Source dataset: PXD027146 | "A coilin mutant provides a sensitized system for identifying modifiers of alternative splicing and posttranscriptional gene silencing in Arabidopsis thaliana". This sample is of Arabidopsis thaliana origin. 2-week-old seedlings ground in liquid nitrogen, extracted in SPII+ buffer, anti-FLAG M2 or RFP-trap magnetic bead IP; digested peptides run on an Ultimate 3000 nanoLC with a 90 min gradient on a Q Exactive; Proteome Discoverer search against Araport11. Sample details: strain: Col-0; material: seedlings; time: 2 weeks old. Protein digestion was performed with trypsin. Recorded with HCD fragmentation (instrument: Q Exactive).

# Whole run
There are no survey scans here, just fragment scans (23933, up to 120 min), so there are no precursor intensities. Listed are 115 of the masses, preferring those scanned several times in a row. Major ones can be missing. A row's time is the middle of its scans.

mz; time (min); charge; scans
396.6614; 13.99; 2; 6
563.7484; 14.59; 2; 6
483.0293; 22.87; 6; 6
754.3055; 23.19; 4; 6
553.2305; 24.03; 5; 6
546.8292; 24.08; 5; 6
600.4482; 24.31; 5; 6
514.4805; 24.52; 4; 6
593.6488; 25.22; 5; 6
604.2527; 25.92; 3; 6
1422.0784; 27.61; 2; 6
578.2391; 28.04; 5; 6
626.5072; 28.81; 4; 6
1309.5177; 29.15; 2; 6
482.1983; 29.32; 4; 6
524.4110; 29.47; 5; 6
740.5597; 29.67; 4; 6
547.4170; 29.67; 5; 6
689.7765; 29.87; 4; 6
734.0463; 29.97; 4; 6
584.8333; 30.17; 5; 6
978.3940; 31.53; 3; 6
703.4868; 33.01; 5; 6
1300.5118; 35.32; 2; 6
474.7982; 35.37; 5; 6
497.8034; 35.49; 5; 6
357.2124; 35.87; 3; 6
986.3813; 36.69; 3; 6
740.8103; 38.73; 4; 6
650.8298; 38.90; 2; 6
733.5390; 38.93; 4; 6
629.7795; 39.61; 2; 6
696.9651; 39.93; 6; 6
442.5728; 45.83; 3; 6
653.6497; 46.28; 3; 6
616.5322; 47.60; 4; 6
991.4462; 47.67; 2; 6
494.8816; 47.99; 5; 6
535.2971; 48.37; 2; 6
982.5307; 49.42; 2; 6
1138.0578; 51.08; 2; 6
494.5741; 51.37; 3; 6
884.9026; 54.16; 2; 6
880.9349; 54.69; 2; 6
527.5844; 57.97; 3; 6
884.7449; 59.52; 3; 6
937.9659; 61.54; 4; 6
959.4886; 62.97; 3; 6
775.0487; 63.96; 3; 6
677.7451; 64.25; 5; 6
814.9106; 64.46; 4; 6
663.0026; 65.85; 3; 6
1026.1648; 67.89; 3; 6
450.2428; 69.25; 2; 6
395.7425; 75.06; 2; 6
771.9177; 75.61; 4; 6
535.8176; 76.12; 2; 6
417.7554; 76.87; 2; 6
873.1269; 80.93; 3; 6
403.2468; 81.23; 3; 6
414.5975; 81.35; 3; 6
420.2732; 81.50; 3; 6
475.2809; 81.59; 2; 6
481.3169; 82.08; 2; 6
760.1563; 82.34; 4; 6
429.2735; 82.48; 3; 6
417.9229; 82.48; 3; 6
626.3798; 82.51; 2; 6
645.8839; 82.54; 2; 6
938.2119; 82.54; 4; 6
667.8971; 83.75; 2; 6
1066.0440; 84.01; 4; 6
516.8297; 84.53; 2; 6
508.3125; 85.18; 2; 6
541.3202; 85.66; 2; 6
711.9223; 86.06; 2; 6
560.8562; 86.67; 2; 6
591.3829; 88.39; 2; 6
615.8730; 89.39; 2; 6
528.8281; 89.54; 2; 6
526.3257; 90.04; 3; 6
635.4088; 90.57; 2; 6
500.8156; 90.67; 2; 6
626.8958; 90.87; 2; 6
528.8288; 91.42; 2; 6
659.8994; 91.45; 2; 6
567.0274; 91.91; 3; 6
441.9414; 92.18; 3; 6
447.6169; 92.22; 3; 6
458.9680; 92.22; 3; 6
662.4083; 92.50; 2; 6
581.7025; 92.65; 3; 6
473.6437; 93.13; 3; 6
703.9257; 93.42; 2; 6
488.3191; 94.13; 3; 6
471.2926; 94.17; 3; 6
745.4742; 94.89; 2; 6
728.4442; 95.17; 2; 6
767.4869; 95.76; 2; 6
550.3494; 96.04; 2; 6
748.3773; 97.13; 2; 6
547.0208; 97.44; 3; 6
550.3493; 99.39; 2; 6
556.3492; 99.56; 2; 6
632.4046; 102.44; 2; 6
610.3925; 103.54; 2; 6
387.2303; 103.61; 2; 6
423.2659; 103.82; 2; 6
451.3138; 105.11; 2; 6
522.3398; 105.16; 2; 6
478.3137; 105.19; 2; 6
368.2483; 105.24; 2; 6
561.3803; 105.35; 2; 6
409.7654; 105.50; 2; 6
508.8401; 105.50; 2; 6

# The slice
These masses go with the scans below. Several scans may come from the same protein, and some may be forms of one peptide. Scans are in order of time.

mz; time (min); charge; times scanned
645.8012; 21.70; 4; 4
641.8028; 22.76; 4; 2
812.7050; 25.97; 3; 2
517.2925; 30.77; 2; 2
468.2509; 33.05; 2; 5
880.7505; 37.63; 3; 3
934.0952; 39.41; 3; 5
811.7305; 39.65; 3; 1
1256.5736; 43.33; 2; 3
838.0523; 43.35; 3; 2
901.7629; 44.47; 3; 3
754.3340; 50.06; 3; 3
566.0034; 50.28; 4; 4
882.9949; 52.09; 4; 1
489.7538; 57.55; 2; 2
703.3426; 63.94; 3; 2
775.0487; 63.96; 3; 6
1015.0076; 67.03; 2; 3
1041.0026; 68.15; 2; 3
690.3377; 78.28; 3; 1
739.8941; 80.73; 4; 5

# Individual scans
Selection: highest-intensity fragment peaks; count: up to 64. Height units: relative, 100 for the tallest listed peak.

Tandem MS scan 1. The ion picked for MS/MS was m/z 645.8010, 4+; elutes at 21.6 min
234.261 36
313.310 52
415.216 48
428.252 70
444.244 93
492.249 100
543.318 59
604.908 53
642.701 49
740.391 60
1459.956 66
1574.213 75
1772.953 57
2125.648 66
ID: KSLDVQSANNDEQNNDSTKPM[Oxidation]TK
Certainty: low
Protein: Coilin (COIL, Q8RWK8), if the peptide is right
Fragment matches: b8++ 415.216, y4-CH4SO 428.252, b4 444.244, y4 492.249, b5 543.318, b7-H2O 740.391

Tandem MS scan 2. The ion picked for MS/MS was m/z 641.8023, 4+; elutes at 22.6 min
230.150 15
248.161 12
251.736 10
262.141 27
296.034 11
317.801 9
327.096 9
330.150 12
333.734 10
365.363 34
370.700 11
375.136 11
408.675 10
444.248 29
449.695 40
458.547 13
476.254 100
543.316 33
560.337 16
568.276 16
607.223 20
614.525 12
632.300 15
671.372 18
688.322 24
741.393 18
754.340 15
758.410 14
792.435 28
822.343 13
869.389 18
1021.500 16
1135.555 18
ID: KSLDVQSANNDEQNNDSTKPMTK
Certainty: high
Protein: Coilin (COIL, Q8RWK8)
Fragment matches: y2-H2O 230.150, y2 248.161, int(PMT) 330.150, b7-H2O++ 370.700, b4 444.248, y4 476.254, b5 543.316, y10++ 568.276, y11++ 632.300, b6 671.372, y12-NH3++ 688.322, y13++ 754.340, b7 758.410, y7 792.435, y9 1021.500, y10 1135.555

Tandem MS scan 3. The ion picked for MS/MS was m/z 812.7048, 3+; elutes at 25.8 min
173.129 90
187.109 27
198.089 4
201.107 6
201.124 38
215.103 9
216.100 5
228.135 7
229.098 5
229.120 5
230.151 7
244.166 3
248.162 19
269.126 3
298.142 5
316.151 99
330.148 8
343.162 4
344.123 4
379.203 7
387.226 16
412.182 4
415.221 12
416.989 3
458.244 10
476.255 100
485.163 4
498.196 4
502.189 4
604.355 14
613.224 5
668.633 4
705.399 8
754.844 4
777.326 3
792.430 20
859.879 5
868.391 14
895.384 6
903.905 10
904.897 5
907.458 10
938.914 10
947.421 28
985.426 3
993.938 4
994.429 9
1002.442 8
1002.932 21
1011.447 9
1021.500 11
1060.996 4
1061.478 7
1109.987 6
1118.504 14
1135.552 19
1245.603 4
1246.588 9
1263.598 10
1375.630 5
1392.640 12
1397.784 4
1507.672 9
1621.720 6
Relative to scan 2, this peptide measures about 128.09 Da lighter. Shared peaks include that scan's y2, y4, y7, y9 and y10. Shifted by that mass: scan 2's b4 to 316.151 (b3 here), b5 to 415.221 (b4 here).
ID: SLDVQSANNDEQNNDSTKPMTK
Certainty: high
Protein: Coilin (COIL, Q8RWK8)
Fragment matches: a2 173.129, int(DV-CO) 187.109, int(QS-H2O) 198.089, b2 201.124, int(DV) 215.103, int(QS) 216.100, int(VQ) 228.135, int(LD) 229.120, y2-H2O 230.151, y2 248.162, b3-H2O 298.142, b3 316.151, int(PMT) 330.148, int(DVQ) 343.162, int(NND) 344.123, y3 379.203, a4 387.226, b4 415.221, y4-H2O 458.244, y4 476.255, y5 604.355, y6 705.399, y7 792.430, y15-NH3++ 859.879, y15++ 868.391, y16-NH3++ 895.384, y16++ 903.905, y8 907.458, y17-NH3++ 938.914, y17++ 947.421, y18-H2O++ 1002.442, y18-NH3++ 1002.932, y18++ 1011.447, y9 1021.500, y19++ 1060.996, y20-NH3++ 1109.987, y20++ 1118.504, y10 1135.552, y11-H2O 1245.603, y11-NH3 1246.588, y11 1263.598, y12-NH3 1375.630, y12 1392.640, y13 1507.672, y14 1621.720

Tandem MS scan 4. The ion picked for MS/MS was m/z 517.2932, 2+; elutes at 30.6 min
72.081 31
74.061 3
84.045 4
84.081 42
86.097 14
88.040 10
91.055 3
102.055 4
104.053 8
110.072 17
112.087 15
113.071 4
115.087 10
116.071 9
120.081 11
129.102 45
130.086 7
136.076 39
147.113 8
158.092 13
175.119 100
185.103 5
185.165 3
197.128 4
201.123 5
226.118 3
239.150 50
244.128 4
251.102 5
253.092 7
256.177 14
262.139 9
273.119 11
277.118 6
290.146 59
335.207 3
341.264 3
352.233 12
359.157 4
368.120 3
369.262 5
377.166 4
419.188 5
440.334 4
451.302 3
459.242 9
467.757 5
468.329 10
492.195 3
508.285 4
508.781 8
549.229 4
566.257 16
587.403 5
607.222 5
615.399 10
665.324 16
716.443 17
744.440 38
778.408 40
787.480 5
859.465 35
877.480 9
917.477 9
ID: VRLVFEDR
Certainty: high
Protein: Coilin (COIL, Q8RWK8)
Fragment matches: V immonium 72.081, E-H2O immonium 84.045, L/I immonium 86.097, D immonium 88.040, E immonium 102.055, R-NH3 immonium 112.087, F immonium 120.081, y1-NH3 158.092, y1 175.119, b2-NH3 239.150, b2 256.177, y2-NH3 273.119, int(FE) 277.118, y2 290.146, a3 341.264, b3-NH3 352.233, b3 369.262, y3 419.188, a4 440.334, b4-NH3 451.302, y7-NH3++ 459.242, y7++ 467.757, b4 468.329, p-H2O++ 508.285, p-NH3++ 508.781, y4-NH3 549.229, y4 566.257, a5 587.403, b5 615.399, y5 665.324, a6 716.443, b6 744.440, y6 778.408, b7 859.465, y7-NH3 917.477

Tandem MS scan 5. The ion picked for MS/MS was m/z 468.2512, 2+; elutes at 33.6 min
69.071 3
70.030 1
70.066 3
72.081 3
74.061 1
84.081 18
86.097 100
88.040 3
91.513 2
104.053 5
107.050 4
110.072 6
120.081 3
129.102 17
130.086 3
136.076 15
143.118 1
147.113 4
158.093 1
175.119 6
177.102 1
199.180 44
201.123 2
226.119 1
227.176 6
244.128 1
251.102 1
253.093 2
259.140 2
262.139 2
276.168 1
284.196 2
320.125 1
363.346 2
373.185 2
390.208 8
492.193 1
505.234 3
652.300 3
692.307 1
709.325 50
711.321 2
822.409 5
ID: IIGFDNTR
Certainty: high
Protein: Ribulose bisphosphate carboxylase small subunit 2B, chloroplastic (RBCS-2B, P10797) (or a close relative)
Fragment matches: T immonium 74.061, L/I immonium 86.097, D immonium 88.040, F immonium 120.081, y1-NH3 158.093, y1 175.119, a2 199.180, b2 227.176, y2-NH3 259.140, y2 276.168, b3 284.196, int(GFD) 320.125, y3-NH3 373.185, y3 390.208, y4 505.234, y5 652.300, y6-NH3 692.307, y6 709.325, y7 822.409

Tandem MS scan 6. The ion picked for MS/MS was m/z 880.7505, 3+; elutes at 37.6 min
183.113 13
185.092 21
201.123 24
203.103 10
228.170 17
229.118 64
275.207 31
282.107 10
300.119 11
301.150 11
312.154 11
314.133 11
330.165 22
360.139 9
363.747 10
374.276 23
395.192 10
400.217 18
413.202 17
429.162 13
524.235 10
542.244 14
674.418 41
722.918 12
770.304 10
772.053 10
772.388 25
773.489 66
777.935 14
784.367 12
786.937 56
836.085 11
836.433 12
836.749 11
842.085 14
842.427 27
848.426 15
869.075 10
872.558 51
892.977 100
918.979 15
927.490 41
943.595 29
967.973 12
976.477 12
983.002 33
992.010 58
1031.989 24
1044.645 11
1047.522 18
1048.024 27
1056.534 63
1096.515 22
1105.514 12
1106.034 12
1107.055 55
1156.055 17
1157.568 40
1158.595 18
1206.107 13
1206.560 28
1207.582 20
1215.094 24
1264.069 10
ID: LDTTEES[Phospho]PDERENTAVVSNVVKK
Certainty: high
Protein: Coilin (COIL, Q8RWK8)
Fragment matches: int(TT-H2O) 185.092, a2 201.123, int(TT) 203.103, int(VK) 228.170, b2 229.118, y2 275.207, int(VSN) 301.150, b3-H2O 312.154, b3 330.165, int(TEE) 360.139, y3 374.276, int(VVSN) 400.217, b4-H2O 413.202, b5-H2O 542.244, y6 674.418, y7 773.489, y14-H2O++ 777.935, y14++ 786.937, y8 872.558, y16++ 892.977, y17-H3PO4++ 927.490, y9 943.595, y17-NH3++ 967.973, y17++ 976.477, y18-H3PO4++ 992.010, y18-H2O++ 1031.989, y10 1044.645, y19-H3PO4++ 1056.534, y19-H2O++ 1096.515, y19++ 1105.514, y20-H3PO4++ 1107.055, y20++ 1156.055, y21-H3PO4++ 1157.568, y21++ 1206.560, y22-H3PO4++ 1215.094, y22++ 1264.069

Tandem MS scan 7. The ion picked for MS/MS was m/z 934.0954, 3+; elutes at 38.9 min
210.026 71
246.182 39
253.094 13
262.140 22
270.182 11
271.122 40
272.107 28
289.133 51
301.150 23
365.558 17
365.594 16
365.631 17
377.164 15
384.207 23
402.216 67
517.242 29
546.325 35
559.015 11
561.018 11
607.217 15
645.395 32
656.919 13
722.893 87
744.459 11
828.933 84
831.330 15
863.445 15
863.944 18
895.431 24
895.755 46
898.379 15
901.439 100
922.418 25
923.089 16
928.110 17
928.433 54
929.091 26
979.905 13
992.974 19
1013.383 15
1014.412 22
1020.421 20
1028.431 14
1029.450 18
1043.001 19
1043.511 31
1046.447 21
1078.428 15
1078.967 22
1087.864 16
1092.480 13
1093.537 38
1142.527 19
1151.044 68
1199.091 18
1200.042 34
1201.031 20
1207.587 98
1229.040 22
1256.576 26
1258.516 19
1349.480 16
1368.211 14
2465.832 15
ID: C[Carbamidomethyl]KLDTTEES[Phospho]PDERENTAVVSNVVK
Certainty: fairly high
Protein: Coilin (COIL, Q8RWK8)
Fragment matches: y2 246.182, int(AVV) 270.182, b2-H2O 271.122, b2-NH3 272.107, b2 289.133, int(VSN) 301.150, b3-H2O 384.207, b3 402.216, b4 517.242, y5 546.325, y6 645.395, y13++ 722.893, y7 744.459, y15++ 828.933, y16-H3PO4++ 863.445, y16-H3PO4++ isotope 863.944, p-H3PO4+++ 901.439, b18-H3PO4++ 1029.450, y19-H3PO4++ 1043.001, y19-H3PO4++ isotope 1043.511, b9-H3PO4 1046.447, y20-H3PO4++ 1093.537, y20++ 1142.527, y21-H3PO4++ 1151.044, y21++ 1200.042, y22-H3PO4++ 1207.587, y22++ 1256.576, b11-H3PO4 1258.516

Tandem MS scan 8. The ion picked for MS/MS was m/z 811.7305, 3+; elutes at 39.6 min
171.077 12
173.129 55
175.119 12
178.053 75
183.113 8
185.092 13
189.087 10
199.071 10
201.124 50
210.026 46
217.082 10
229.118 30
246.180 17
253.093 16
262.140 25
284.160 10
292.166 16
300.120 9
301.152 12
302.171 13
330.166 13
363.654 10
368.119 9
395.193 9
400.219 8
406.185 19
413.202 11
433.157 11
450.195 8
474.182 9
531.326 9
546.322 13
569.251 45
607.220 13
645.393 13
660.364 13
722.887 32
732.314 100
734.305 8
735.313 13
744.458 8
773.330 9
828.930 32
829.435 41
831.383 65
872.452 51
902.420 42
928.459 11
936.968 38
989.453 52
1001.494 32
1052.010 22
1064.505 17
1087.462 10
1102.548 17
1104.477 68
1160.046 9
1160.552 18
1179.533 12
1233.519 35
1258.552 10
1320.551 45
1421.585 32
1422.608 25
ID: LDTTEESPDERENTAVVSNVVK at M+1
Certainty: high
Protein: Coilin (COIL, Q8RWK8)
Fragment matches: y3++ 173.129, a2 201.124, b2 229.118, y2 246.180, int(SPD) 300.120, int(VSN) 301.152, a3 302.171, b3 330.166, int(VVSN) 400.219, b4-H2O 413.202, y5 546.322, y6 645.393, y13++ 722.887, y7 744.458, y15++ 828.930, y15++ isotope 829.435, y16++ 872.452, y17-NH3++ 928.459, y17++ 936.968, y18++ 1001.494, y19++ 1052.010, y20++ 1102.548, y21++ 1160.046, y21++ isotope 1160.552

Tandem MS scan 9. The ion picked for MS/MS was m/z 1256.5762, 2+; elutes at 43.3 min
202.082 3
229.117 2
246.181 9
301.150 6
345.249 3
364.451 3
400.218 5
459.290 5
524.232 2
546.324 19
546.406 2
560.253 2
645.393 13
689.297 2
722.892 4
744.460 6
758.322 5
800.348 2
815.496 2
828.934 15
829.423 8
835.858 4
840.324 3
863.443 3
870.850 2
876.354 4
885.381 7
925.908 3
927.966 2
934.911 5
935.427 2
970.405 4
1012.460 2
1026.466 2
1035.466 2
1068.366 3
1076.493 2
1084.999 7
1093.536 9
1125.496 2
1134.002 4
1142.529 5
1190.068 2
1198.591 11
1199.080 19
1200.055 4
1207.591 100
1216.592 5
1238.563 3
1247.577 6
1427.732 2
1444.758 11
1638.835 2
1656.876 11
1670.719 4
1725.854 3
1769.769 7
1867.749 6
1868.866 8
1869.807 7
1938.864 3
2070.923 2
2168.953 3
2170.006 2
Compared with scan 6, the neutral mass is about 128.09 Da lighter. Shared peaks include scan 6's b2. Moved by the same mass: that scan's y3 to 246.181 (y2 here), y6 to 546.324 (y5 here), y7 to 645.393 (y6 here), y8 to 744.460 (y7 here), y9 to 815.496 (y8 here).
ID: LDTTEES[Phospho]PDERENTAVVSNVVK
Certainty: high
Protein: Coilin (COIL, Q8RWK8)
Fragment matches: int(SN) 202.082, b2 229.117, y2 246.181, int(VSN) 301.150, y3 345.249, int(VVSN) 400.218, y4 459.290, y5 546.324, b5 560.253, y6 645.393, b6 689.297, y13++ 722.892, y7 744.460, b7-H3PO4 758.322, b14-H3PO4++ 800.348, y8 815.496, y15++ 828.934, b15-H3PO4++ 835.858, b14-H2O++ 840.324, y16-H3PO4++ 863.443, b16-H3PO4++ 885.381, y17-H3PO4++ 927.966, b17-H3PO4++ 934.911, b9-H3PO4 970.405, b19-H3PO4++ 1035.466, b9 1068.366, b20-H3PO4++ 1084.999, y20-H3PO4++ 1093.536, b20-NH3++ 1125.496, b20++ 1134.002, y20++ 1142.529, y21++ 1200.055, p-H3PO4++ 1207.591, p-H2O++ 1247.577, y13-NH3 1427.732, y13 1444.758, y15-H2O 1638.835, y15 1656.876, b15-H3PO4 1670.719, y16-H3PO4 1725.854, b16-H3PO4 1769.769, b16 1867.749, b17-H3PO4 1868.866, b20-H3PO4 2168.953

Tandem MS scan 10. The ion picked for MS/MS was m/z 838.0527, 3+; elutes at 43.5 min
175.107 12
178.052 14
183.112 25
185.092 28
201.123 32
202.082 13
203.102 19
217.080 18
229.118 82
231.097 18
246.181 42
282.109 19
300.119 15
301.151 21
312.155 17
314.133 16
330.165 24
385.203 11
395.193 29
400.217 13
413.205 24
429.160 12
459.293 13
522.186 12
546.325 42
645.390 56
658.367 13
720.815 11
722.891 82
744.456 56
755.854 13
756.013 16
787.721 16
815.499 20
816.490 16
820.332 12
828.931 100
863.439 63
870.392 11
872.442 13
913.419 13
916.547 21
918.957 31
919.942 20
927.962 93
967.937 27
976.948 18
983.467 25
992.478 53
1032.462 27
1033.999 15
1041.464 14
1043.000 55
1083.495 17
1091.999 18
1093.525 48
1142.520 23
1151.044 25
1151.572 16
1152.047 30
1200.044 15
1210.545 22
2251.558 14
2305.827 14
The same neutral mass as scan 9, in a different charge state and at about the same time. The peaks in common include that scan's y5, y6, y7, y8, y13++, y15++, y20++ and y21++.
ID: LDTTEES[Phospho]PDERENTAVVSNVVK
Certainty: high
Protein: Coilin (COIL, Q8RWK8)
Fragment matches: int(TT-CO) 175.107, int(TT-H2O) 185.092, a2 201.123, int(SN) 202.082, int(TT) 203.102, int(DT) 217.080, b2 229.118, int(TE) 231.097, y2 246.181, int(VSN) 301.151, b3-H2O 312.155, b3 330.165, int(VVSN) 400.217, b4-H2O 413.205, y4 459.293, y5 546.325, y6 645.390, y12++ 658.367, y13++ 722.891, y7 744.456, y8 815.499, y15++ 828.931, y16-H3PO4++ 863.439, y9 916.547, y17-H3PO4++ 927.962, y17-H2O++ 967.937, y17++ 976.948, y18-H3PO4++ 992.478, y18-H2O++ 1032.462, y18++ 1041.464, y19-H3PO4++ 1043.000, y19-NH3++ 1083.495, y19++ 1091.999, y20-H3PO4++ 1093.525, y20++ 1142.520, y21-H3PO4++ 1151.044, y21++ 1200.044

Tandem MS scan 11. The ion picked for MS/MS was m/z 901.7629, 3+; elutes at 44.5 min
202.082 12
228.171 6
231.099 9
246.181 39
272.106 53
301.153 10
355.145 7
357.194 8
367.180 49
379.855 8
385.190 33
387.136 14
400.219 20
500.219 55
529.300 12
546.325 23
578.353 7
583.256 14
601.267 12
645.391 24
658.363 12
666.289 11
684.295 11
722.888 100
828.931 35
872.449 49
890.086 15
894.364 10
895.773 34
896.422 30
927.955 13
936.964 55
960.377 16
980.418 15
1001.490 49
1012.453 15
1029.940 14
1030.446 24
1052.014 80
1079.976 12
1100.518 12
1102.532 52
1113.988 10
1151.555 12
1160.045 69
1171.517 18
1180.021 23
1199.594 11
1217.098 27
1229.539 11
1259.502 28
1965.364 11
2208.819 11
Against scan 7, this peptide measures about 97.00 Da lighter. The peaks in common include scan 7's y2, y5, y6, y13++ and y15++.
ID: C[Pyro-carbamidomethyl]KLDTTEESPDERENTAVVSNVVK
Certainty: medium
Protein: Coilin (COIL, Q8RWK8), if the peptide is right
Fragment matches: int(SN) 202.082, y2-H2O 228.171, int(TE) 231.099, y2 246.181, b2 272.106, int(VSN) 301.153, a3 357.194, b3-H2O 367.180, b3 385.190, int(VVSN) 400.219, b4 500.219, y5-NH3 529.300, y5 546.325, b5-H2O 583.256, b5 601.267, y6 645.391, y12++ 658.363, b6-H2O 684.295, y13++ 722.888, y15++ 828.931, y16++ 872.449, b15++ 894.364, p-H2O+++ 895.773, y17-H2O++ 927.955, y17++ 936.964, b17++ 980.418, y18++ 1001.490, b18++ 1029.940, b18++ isotope 1030.446, y19++ 1052.014, y20++ 1102.532, b20-H2O++ 1113.988, y21-NH3++ 1151.555, y21++ 1160.045, b21-NH3++ 1171.517, b21++ 1180.021, b22++ 1229.539, b11 1259.502

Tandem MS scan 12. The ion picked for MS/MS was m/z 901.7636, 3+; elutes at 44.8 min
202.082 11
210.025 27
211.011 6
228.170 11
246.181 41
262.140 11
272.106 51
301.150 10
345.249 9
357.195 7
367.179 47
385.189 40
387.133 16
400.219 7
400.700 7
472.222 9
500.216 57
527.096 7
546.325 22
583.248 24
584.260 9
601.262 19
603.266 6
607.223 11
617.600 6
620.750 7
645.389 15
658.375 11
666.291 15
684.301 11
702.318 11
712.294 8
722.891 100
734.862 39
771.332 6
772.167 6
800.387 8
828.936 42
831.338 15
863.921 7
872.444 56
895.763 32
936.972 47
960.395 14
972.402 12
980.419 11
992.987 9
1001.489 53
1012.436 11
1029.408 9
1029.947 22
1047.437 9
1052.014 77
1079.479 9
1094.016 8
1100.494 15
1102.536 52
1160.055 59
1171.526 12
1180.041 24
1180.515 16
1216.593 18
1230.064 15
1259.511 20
Against scan 7, this peptide measures about 97.00 Da lighter. Recurring here: that scan's y2, y5, y6, y13++ and y15++.
ID: C[Pyro-carbamidomethyl]KLDTTEESPDERENTAVVSNVVK
Certainty: medium
Protein: Coilin (COIL, Q8RWK8), if the peptide is right
Fragment matches: int(SN) 202.082, y2-H2O 228.170, y2 246.181, b2 272.106, int(VSN) 301.150, y3 345.249, a3 357.195, b3-H2O 367.179, b3 385.189, int(VVSN) 400.219, a4 472.222, b4 500.216, y5 546.325, b5-H2O 583.248, b5 601.262, y6 645.389, y12++ 658.375, b6-H2O 684.301, b6 702.318, y13++ 722.891, y15++ 828.936, y16-NH3++ 863.921, y16++ 872.444, p-H2O+++ 895.763, y17++ 936.972, b8 960.395, b17++ 980.419, y18-NH3++ 992.987, y18++ 1001.489, b9-H2O 1029.408, b18++ 1029.947, b9 1047.437, y19++ 1052.014, b19++ 1079.479, y20-NH3++ 1094.016, y20++ 1102.536, y21++ 1160.055, b21-NH3++ 1171.526, y22++ 1216.593, b11 1259.511

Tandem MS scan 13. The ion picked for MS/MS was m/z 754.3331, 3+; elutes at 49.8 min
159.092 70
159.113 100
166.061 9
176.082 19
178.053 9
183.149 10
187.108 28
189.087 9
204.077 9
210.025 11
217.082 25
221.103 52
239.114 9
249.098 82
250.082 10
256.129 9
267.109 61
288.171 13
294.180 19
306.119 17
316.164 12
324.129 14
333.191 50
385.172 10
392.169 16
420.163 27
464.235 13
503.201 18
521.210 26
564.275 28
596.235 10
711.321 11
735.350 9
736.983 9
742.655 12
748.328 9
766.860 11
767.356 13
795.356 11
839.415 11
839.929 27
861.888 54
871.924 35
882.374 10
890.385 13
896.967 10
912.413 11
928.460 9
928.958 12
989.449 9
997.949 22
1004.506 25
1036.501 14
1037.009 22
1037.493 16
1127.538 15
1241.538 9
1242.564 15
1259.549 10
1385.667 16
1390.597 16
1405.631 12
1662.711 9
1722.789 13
ID: EHGNTPGYYDGRYWTMWK
Certainty: high
Protein: Ribulose bisphosphate carboxylase small subunit 2B, chloroplastic (RBCS-2B, P10797) (or a close relative)
Fragment matches: W immonium 159.092, a2 239.114, b2-H2O 249.098, int(TPG) 256.129, b2 267.109, b3-H2O 306.119, y2-NH3 316.164, b3 324.129, y2 333.191, b4-H2O 420.163, y3 464.235, b5-H2O 521.210, y8++ 564.275, b11++ 596.235, y17+++ 711.321, p-H2O+++ 748.328, y13++ 861.888, b15-H2O++ 890.385, y14++ 912.413, y16++ 997.949, y8 1127.538, y9 1242.564, y10 1405.631

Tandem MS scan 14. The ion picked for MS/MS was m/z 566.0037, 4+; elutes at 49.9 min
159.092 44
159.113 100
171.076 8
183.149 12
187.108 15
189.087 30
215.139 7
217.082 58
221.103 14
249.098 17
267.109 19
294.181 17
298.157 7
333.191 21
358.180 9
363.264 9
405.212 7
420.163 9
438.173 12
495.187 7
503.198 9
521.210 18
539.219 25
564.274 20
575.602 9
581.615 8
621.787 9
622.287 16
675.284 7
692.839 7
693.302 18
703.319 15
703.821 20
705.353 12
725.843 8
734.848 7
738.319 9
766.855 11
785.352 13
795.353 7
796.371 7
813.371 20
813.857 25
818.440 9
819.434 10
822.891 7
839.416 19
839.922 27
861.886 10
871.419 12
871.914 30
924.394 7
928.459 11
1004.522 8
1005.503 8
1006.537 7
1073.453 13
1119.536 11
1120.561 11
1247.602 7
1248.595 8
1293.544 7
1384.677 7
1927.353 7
The same neutral mass as scan 13, in a different charge state and at about the same time. The peaks in common include that scan's b2, y2, y8++ and y13++.
ID: EHGNTPGYYDGRYWTMWK
Certainty: high
Protein: Ribulose bisphosphate carboxylase small subunit 2B, chloroplastic (RBCS-2B, P10797) (or a close relative)
Fragment matches: W immonium 159.092, b2-H2O 249.098, b2 267.109, y2 333.191, b4-H2O 420.163, b4 438.173, b5-H2O 521.210, b5 539.219, y8++ 564.274, y9++ 621.787, b7-H2O 675.284, y10++ 703.319, y10++ isotope 703.821, y13++ 861.886

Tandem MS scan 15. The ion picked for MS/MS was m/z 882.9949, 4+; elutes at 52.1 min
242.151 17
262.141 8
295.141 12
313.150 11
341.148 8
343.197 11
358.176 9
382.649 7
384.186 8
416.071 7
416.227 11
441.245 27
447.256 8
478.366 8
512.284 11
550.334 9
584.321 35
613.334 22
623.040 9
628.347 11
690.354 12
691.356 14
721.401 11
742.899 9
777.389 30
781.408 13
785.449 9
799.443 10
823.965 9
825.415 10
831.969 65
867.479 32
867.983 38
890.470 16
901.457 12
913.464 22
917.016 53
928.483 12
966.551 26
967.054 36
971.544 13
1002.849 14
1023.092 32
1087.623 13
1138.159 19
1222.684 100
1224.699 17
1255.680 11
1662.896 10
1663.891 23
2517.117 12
ID: no confident match

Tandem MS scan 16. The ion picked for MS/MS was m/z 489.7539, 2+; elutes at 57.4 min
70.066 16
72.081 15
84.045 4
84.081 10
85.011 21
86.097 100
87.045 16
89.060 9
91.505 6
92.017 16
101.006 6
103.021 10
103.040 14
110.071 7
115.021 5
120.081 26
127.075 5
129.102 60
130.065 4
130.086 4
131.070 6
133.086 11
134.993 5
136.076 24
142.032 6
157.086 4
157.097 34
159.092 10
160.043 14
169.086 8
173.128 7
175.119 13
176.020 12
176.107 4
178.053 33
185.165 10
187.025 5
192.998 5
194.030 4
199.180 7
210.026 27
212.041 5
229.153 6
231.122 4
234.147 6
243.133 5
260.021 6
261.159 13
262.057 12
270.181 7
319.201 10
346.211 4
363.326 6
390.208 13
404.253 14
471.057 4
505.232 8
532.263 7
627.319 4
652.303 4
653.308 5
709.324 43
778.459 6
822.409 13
Against scan 5, this peptide measures about 43.01 Da heavier. The peaks in common include scan 5's y1, y3, y4, y5, y6 and y7. Shifted by that mass: that scan's b2 to 270.181.
ID: [Carbamyl]-IIGFDNTR
Certainty: fairly high
Protein: Ribulose bisphosphate carboxylase small subunit 2B, chloroplastic (RBCS-2B, P10797) (or a close relative)
Fragment matches: L/I immonium 86.097, F immonium 120.081, a1 129.102, b1 157.097, y1 175.119, b2 270.181, y3 390.208, y4 505.232, y5 652.303, y6 709.324, y7 822.409

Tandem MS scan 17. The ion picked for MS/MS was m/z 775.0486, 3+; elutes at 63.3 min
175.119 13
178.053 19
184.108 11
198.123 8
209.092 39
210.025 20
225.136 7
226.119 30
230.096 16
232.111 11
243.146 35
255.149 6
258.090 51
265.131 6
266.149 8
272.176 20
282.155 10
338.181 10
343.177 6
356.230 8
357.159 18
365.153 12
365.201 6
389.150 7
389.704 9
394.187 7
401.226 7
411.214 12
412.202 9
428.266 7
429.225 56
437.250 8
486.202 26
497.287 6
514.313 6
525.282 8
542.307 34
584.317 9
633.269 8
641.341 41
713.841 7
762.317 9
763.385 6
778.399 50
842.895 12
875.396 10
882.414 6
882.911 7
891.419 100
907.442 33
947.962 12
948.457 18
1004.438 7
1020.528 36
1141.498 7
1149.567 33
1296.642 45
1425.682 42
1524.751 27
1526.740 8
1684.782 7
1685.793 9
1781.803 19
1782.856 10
ID: NKWIPC[Carbamidomethyl]VEFELEHGFVYR
Certainty: high
Protein: Ribulose bisphosphate carboxylase small subunit 2B, chloroplastic (RBCS-2B, P10797) (or a close relative)
Fragment matches: y1 175.119, b2-H2O 225.136, b2-NH3 226.119, int(PC[Carbamidomethyl]-CO) 230.096, b2 243.146, int(PC[Carbamidomethyl]) 258.090, y2 338.181, int(PC[Carbamidomethyl]V) 357.159, int(C[Carbamidomethyl]VE) 389.150, y6++ 389.704, a3 401.226, b3-H2O 411.214, b3-NH3 412.202, int(KWI) 428.266, b3 429.225, y3 437.250, int(PC[Carbamidomethyl]VE) 486.202, a4 514.313, b4-NH3 525.282, b4 542.307, y4 584.317, int(PC[Carbamidomethyl]VEF) 633.269, y5 641.341, int(PC[Carbamidomethyl]VEFE) 762.317, y6 778.399, y13++ 842.895, y14-H2O++ 882.414, y14-NH3++ 882.911, y14++ 891.419, y7 907.442, y15++ 947.962, y15++ isotope 948.457, y8 1020.528, y9 1149.567, y10 1296.642, y11 1425.682, y12 1524.751, y13 1684.782, y13 isotope 1685.793

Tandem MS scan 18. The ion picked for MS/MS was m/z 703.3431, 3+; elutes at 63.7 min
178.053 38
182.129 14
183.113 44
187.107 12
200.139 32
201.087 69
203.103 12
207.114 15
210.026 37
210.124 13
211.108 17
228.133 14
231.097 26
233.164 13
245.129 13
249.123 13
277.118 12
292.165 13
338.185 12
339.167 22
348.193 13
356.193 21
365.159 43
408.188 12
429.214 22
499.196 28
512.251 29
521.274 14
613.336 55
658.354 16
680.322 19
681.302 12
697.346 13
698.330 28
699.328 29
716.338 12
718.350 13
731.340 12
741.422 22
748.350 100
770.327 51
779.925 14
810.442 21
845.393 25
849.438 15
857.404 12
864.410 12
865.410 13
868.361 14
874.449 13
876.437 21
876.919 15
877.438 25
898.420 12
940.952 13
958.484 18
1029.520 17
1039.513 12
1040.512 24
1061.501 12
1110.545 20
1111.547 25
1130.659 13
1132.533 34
ID: QVQC[Carbamidomethyl]ISFIAYKPPSFTEA with a sodium ion in place of a proton (+21.982 Da) (unlocalised)
Certainty: low
Protein: Ribulose bisphosphate carboxylase small subunit 2B, chloroplastic (RBCS-2B, P10797) (or a close relative), if the peptide is right
Fragment matches: a2 200.139, b2-H2O 210.124, b2-NH3 211.108, b2 228.133, b3-H2O 338.185, b3-NH3 339.167, int(ISF) 348.193, b3 356.193, int(PPSF) 429.214, b4-NH3 499.196, p-H2O+++ 697.346, b6-H2O 698.330, b6 716.338, y7 770.327, b7-H2O 845.393, y15++ 876.919, y8 898.420, y16++ 940.952, b8-H2O 958.484, b9-H2O 1029.520, y9 1061.501, y10 1132.533

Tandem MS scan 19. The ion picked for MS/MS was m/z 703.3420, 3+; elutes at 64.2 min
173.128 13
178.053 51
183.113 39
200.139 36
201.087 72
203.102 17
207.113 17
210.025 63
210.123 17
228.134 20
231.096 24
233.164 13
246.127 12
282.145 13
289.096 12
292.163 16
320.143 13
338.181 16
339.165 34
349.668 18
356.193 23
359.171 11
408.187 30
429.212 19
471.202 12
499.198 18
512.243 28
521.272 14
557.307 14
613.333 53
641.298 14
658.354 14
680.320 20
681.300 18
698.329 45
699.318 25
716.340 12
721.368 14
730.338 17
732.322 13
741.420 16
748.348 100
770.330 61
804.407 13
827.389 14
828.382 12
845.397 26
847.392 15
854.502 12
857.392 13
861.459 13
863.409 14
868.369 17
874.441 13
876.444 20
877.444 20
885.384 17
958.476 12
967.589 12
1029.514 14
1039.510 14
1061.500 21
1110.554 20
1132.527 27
ID: unknown

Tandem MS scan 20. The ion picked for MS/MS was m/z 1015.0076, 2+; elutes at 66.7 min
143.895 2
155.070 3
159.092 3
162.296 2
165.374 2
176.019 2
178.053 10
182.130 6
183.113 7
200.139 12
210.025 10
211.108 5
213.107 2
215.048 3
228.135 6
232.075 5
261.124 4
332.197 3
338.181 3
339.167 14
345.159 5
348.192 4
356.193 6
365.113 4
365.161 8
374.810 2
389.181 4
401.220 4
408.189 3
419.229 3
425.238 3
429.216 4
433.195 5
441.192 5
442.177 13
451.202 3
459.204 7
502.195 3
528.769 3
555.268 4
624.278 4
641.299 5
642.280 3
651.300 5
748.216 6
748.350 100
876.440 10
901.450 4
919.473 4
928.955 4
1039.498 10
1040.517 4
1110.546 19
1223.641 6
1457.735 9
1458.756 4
ID: QVQCISFIAYKPPSFTEA
Certainty: high
Protein: Ribulose bisphosphate carboxylase small subunit 2B, chloroplastic (RBCS-2B, P10797) (or a close relative)
Fragment matches: a2 200.139, b2-NH3 211.108, b2 228.135, int(QC) 232.075, int(FIA) 332.197, b3-H2O 338.181, b3-NH3 339.167, int(QCI) 345.159, int(ISF) 348.192, b3 356.193, int(SFIA) 419.229, int(PPSF) 429.216, b4-H2O 441.192, b4-NH3 442.177, int(CISF) 451.202, b4 459.204, b5-NH3 555.268, b6-H2O 641.299, y6 651.300, y7 748.350, y8 876.440, y16++ 901.450, b8 919.473, y9 1039.498, y10 1110.546, y11 1223.641, y13 1457.735, b13-NH3 1458.756

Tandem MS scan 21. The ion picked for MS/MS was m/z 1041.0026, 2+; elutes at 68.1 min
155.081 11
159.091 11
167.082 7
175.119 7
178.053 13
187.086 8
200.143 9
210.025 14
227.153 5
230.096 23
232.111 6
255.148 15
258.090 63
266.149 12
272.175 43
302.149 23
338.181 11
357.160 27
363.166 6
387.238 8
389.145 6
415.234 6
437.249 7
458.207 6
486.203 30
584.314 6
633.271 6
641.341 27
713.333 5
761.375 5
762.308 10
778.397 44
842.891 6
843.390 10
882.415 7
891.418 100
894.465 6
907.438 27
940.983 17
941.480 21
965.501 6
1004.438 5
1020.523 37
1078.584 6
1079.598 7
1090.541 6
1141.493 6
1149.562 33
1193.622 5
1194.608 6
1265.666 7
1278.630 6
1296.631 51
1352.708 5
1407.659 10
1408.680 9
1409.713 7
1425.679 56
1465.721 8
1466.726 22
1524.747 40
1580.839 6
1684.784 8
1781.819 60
Relative to scan 17, this peptide measures about 242.13 Da lighter. The peaks in common include that scan's y8, y9, y10, y11, y12, y13, y13++ and y14++.
ID: WIPC[Carbamidomethyl]VEFELEHGFVYR
Certainty: high
Protein: Ribulose bisphosphate carboxylase small subunit 2B, chloroplastic (RBCS-2B, P10797) (or a close relative)
Fragment matches: W immonium 159.091, y1 175.119, int(PC[Carbamidomethyl]-CO) 230.096, int(PC[Carbamidomethyl]) 258.090, a2 272.175, y2 338.181, int(PC[Carbamidomethyl]V) 357.160, int(C[Carbamidomethyl]VE) 389.145, y3 437.249, int(PC[Carbamidomethyl]VE) 486.203, y4 584.314, int(PC[Carbamidomethyl]VEF) 633.271, y5 641.341, y11++ 713.333, y6-NH3 761.375, int(PC[Carbamidomethyl]VEFE) 762.308, y6 778.397, y13++ 842.891, y13++ isotope 843.390, y14-H2O++ 882.415, y14++ 891.418, y7 907.438, y8 1020.523, y9 1149.562, y10-H2O 1278.630, y10 1296.631, y11-H2O 1407.659, y11 1425.679, y12 1524.747, y13 1684.784, y14 1781.819

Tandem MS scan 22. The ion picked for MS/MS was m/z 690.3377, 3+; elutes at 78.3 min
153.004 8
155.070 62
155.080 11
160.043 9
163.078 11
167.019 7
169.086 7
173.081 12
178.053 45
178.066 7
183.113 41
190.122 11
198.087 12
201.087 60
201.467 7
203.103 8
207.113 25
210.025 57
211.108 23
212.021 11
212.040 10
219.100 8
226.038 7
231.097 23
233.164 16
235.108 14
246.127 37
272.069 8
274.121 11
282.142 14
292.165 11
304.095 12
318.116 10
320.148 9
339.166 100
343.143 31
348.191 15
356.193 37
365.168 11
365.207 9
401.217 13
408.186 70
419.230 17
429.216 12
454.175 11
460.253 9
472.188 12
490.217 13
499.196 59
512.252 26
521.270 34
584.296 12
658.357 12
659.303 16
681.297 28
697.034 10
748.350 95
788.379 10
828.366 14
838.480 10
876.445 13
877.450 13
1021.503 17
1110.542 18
Against scan 20, this peptide measures about 39.99 Da heavier. The peaks in common include scan 20's y7, y8 and y10. Shifted by that mass: scan 20's b4 to 499.196.
ID: [Gln->pyro-Glu]-QVQC[Carbamidomethyl]ISFIAYKPPSFTEA
Certainty: fairly high
Protein: Ribulose bisphosphate carboxylase small subunit 2B, chloroplastic (RBCS-2B, P10797) (or a close relative)
Fragment matches: a2 183.113, y2-H2O 201.087, b2 211.108, y2 219.100, int(PPS) 282.142, y3 320.148, b3 339.166, int(ISF) 348.191, int(SFIA) 419.230, int(PPSF) 429.216, int(AYKP) 460.253, b4 499.196, int(PPSFTE) 659.303, b6-H2O 681.297, y7 748.350, b7-H2O 828.366, y8 876.445, y8 isotope 877.450, y9-H2O 1021.503, y10 1110.542

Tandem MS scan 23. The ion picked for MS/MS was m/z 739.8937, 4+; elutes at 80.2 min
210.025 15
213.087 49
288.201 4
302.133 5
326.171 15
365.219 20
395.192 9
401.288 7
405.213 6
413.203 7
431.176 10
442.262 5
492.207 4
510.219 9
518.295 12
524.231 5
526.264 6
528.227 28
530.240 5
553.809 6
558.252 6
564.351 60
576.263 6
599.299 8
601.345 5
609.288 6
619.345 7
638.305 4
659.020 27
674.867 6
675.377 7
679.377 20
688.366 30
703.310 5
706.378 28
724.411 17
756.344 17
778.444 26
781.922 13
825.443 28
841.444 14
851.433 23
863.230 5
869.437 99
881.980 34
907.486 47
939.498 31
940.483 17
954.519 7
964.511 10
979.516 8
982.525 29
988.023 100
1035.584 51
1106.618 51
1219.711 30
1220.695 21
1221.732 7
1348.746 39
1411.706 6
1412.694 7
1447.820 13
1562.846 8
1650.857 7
ID: KFETLSYLPDLSDVELAKEVDYLLR
Certainty: high
Protein: Ribulose bisphosphate carboxylase small subunit 2B, chloroplastic (RBCS-2B, P10797) (or a close relative)
Fragment matches: int(PD) 213.087, y2 288.201, int(SDV) 302.133, int(LPD) 326.171, y3 401.288, b3 405.213, int(PDLS) 413.203, int(DLSD) 431.176, y8++ 518.295, int(PDLSD) 528.227, y9++ 553.809, y4 564.351, b5 619.345, y17+++ 659.020, y5 679.377, b6-H2O 688.366, b6 706.378, y12++ 724.411, y6 778.444, y13++ 781.922, y14++ 825.443, a7 841.444, b7-H2O 851.433, b7 869.437, y15++ 881.980, y7 907.486, y16++ 939.498, b8-H2O 964.511, y17-NH3++ 979.516, b8 982.525, y17++ 988.023, y8 1035.584, y9 1106.618, y10 1219.711, y11 1348.746, y12 1447.820, y13 1562.846

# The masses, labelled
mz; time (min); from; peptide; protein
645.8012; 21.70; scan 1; KSLDVQSANNDEQNNDSTKPM[Oxidation]TK (uncertain); COIL, if the peptide is right
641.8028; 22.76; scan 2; KSLDVQSANNDEQNNDSTKPMTK; COIL
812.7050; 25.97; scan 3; SLDVQSANNDEQNNDSTKPMTK; COIL
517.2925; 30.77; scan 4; VRLVFEDR; COIL
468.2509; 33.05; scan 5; IIGFDNTR; RBCS-2B (or a close relative)
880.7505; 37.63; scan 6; LDTTEES[Phospho]PDERENTAVVSNVVKK; COIL
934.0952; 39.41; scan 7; C[Carbamidomethyl]KLDTTEES[Phospho]PDERENTAVVSNVVK; COIL
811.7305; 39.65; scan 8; LDTTEESPDERENTAVVSNVVK at M+1; COIL
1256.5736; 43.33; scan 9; LDTTEES[Phospho]PDERENTAVVSNVVK; COIL
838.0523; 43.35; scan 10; LDTTEES[Phospho]PDERENTAVVSNVVK; COIL
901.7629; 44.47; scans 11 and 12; C[Pyro-carbamidomethyl]KLDTTEESPDERENTAVVSNVVK (uncertain); COIL, if the peptide is right
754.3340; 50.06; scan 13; EHGNTPGYYDGRYWTMWK; RBCS-2B (or a close relative)
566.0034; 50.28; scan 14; EHGNTPGYYDGRYWTMWK; RBCS-2B (or a close relative)
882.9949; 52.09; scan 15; unassigned; -
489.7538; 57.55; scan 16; [Carbamyl]-IIGFDNTR; RBCS-2B (or a close relative)
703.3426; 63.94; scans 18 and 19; QVQC[Carbamidomethyl]ISFIAYKPPSFTEA plus a sodium ion in place of a proton (+21.982 Da), site not determined (only a guess); RBCS-2B (or a close relative), if the peptide is right
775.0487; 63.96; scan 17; NKWIPC[Carbamidomethyl]VEFELEHGFVYR; RBCS-2B (or a close relative)
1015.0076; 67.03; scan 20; QVQCISFIAYKPPSFTEA; RBCS-2B (or a close relative)
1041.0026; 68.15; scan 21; WIPC[Carbamidomethyl]VEFELEHGFVYR; RBCS-2B (or a close relative)
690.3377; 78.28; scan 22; [Gln->pyro-Glu]-QVQC[Carbamidomethyl]ISFIAYKPPSFTEA; RBCS-2B (or a close relative)
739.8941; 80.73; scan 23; KFETLSYLPDLSDVELAKEVDYLLR; RBCS-2B (or a close relative)

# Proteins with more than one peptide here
- Scans 2, 3, 4, 6, 7, 8, 9 and 10: 6 peptides of Coilin (COIL, Q8RWK8). These scans cover residues 8-15, 179-203 and 208-230 of its 608 residues. Scans 1, 11 and 12 may belong here too.
- Scans 5, 13, 14, 16, 17, 20, 21, 22 and 23: 6 peptides of Ribulose bisphosphate carboxylase small subunit 2B, chloroplastic (RBCS-2B, P10797). These scans cover residues 66-126 and 156-181 of its 181 residues. Each could also come from a close relative. Scan 18 may belong here too.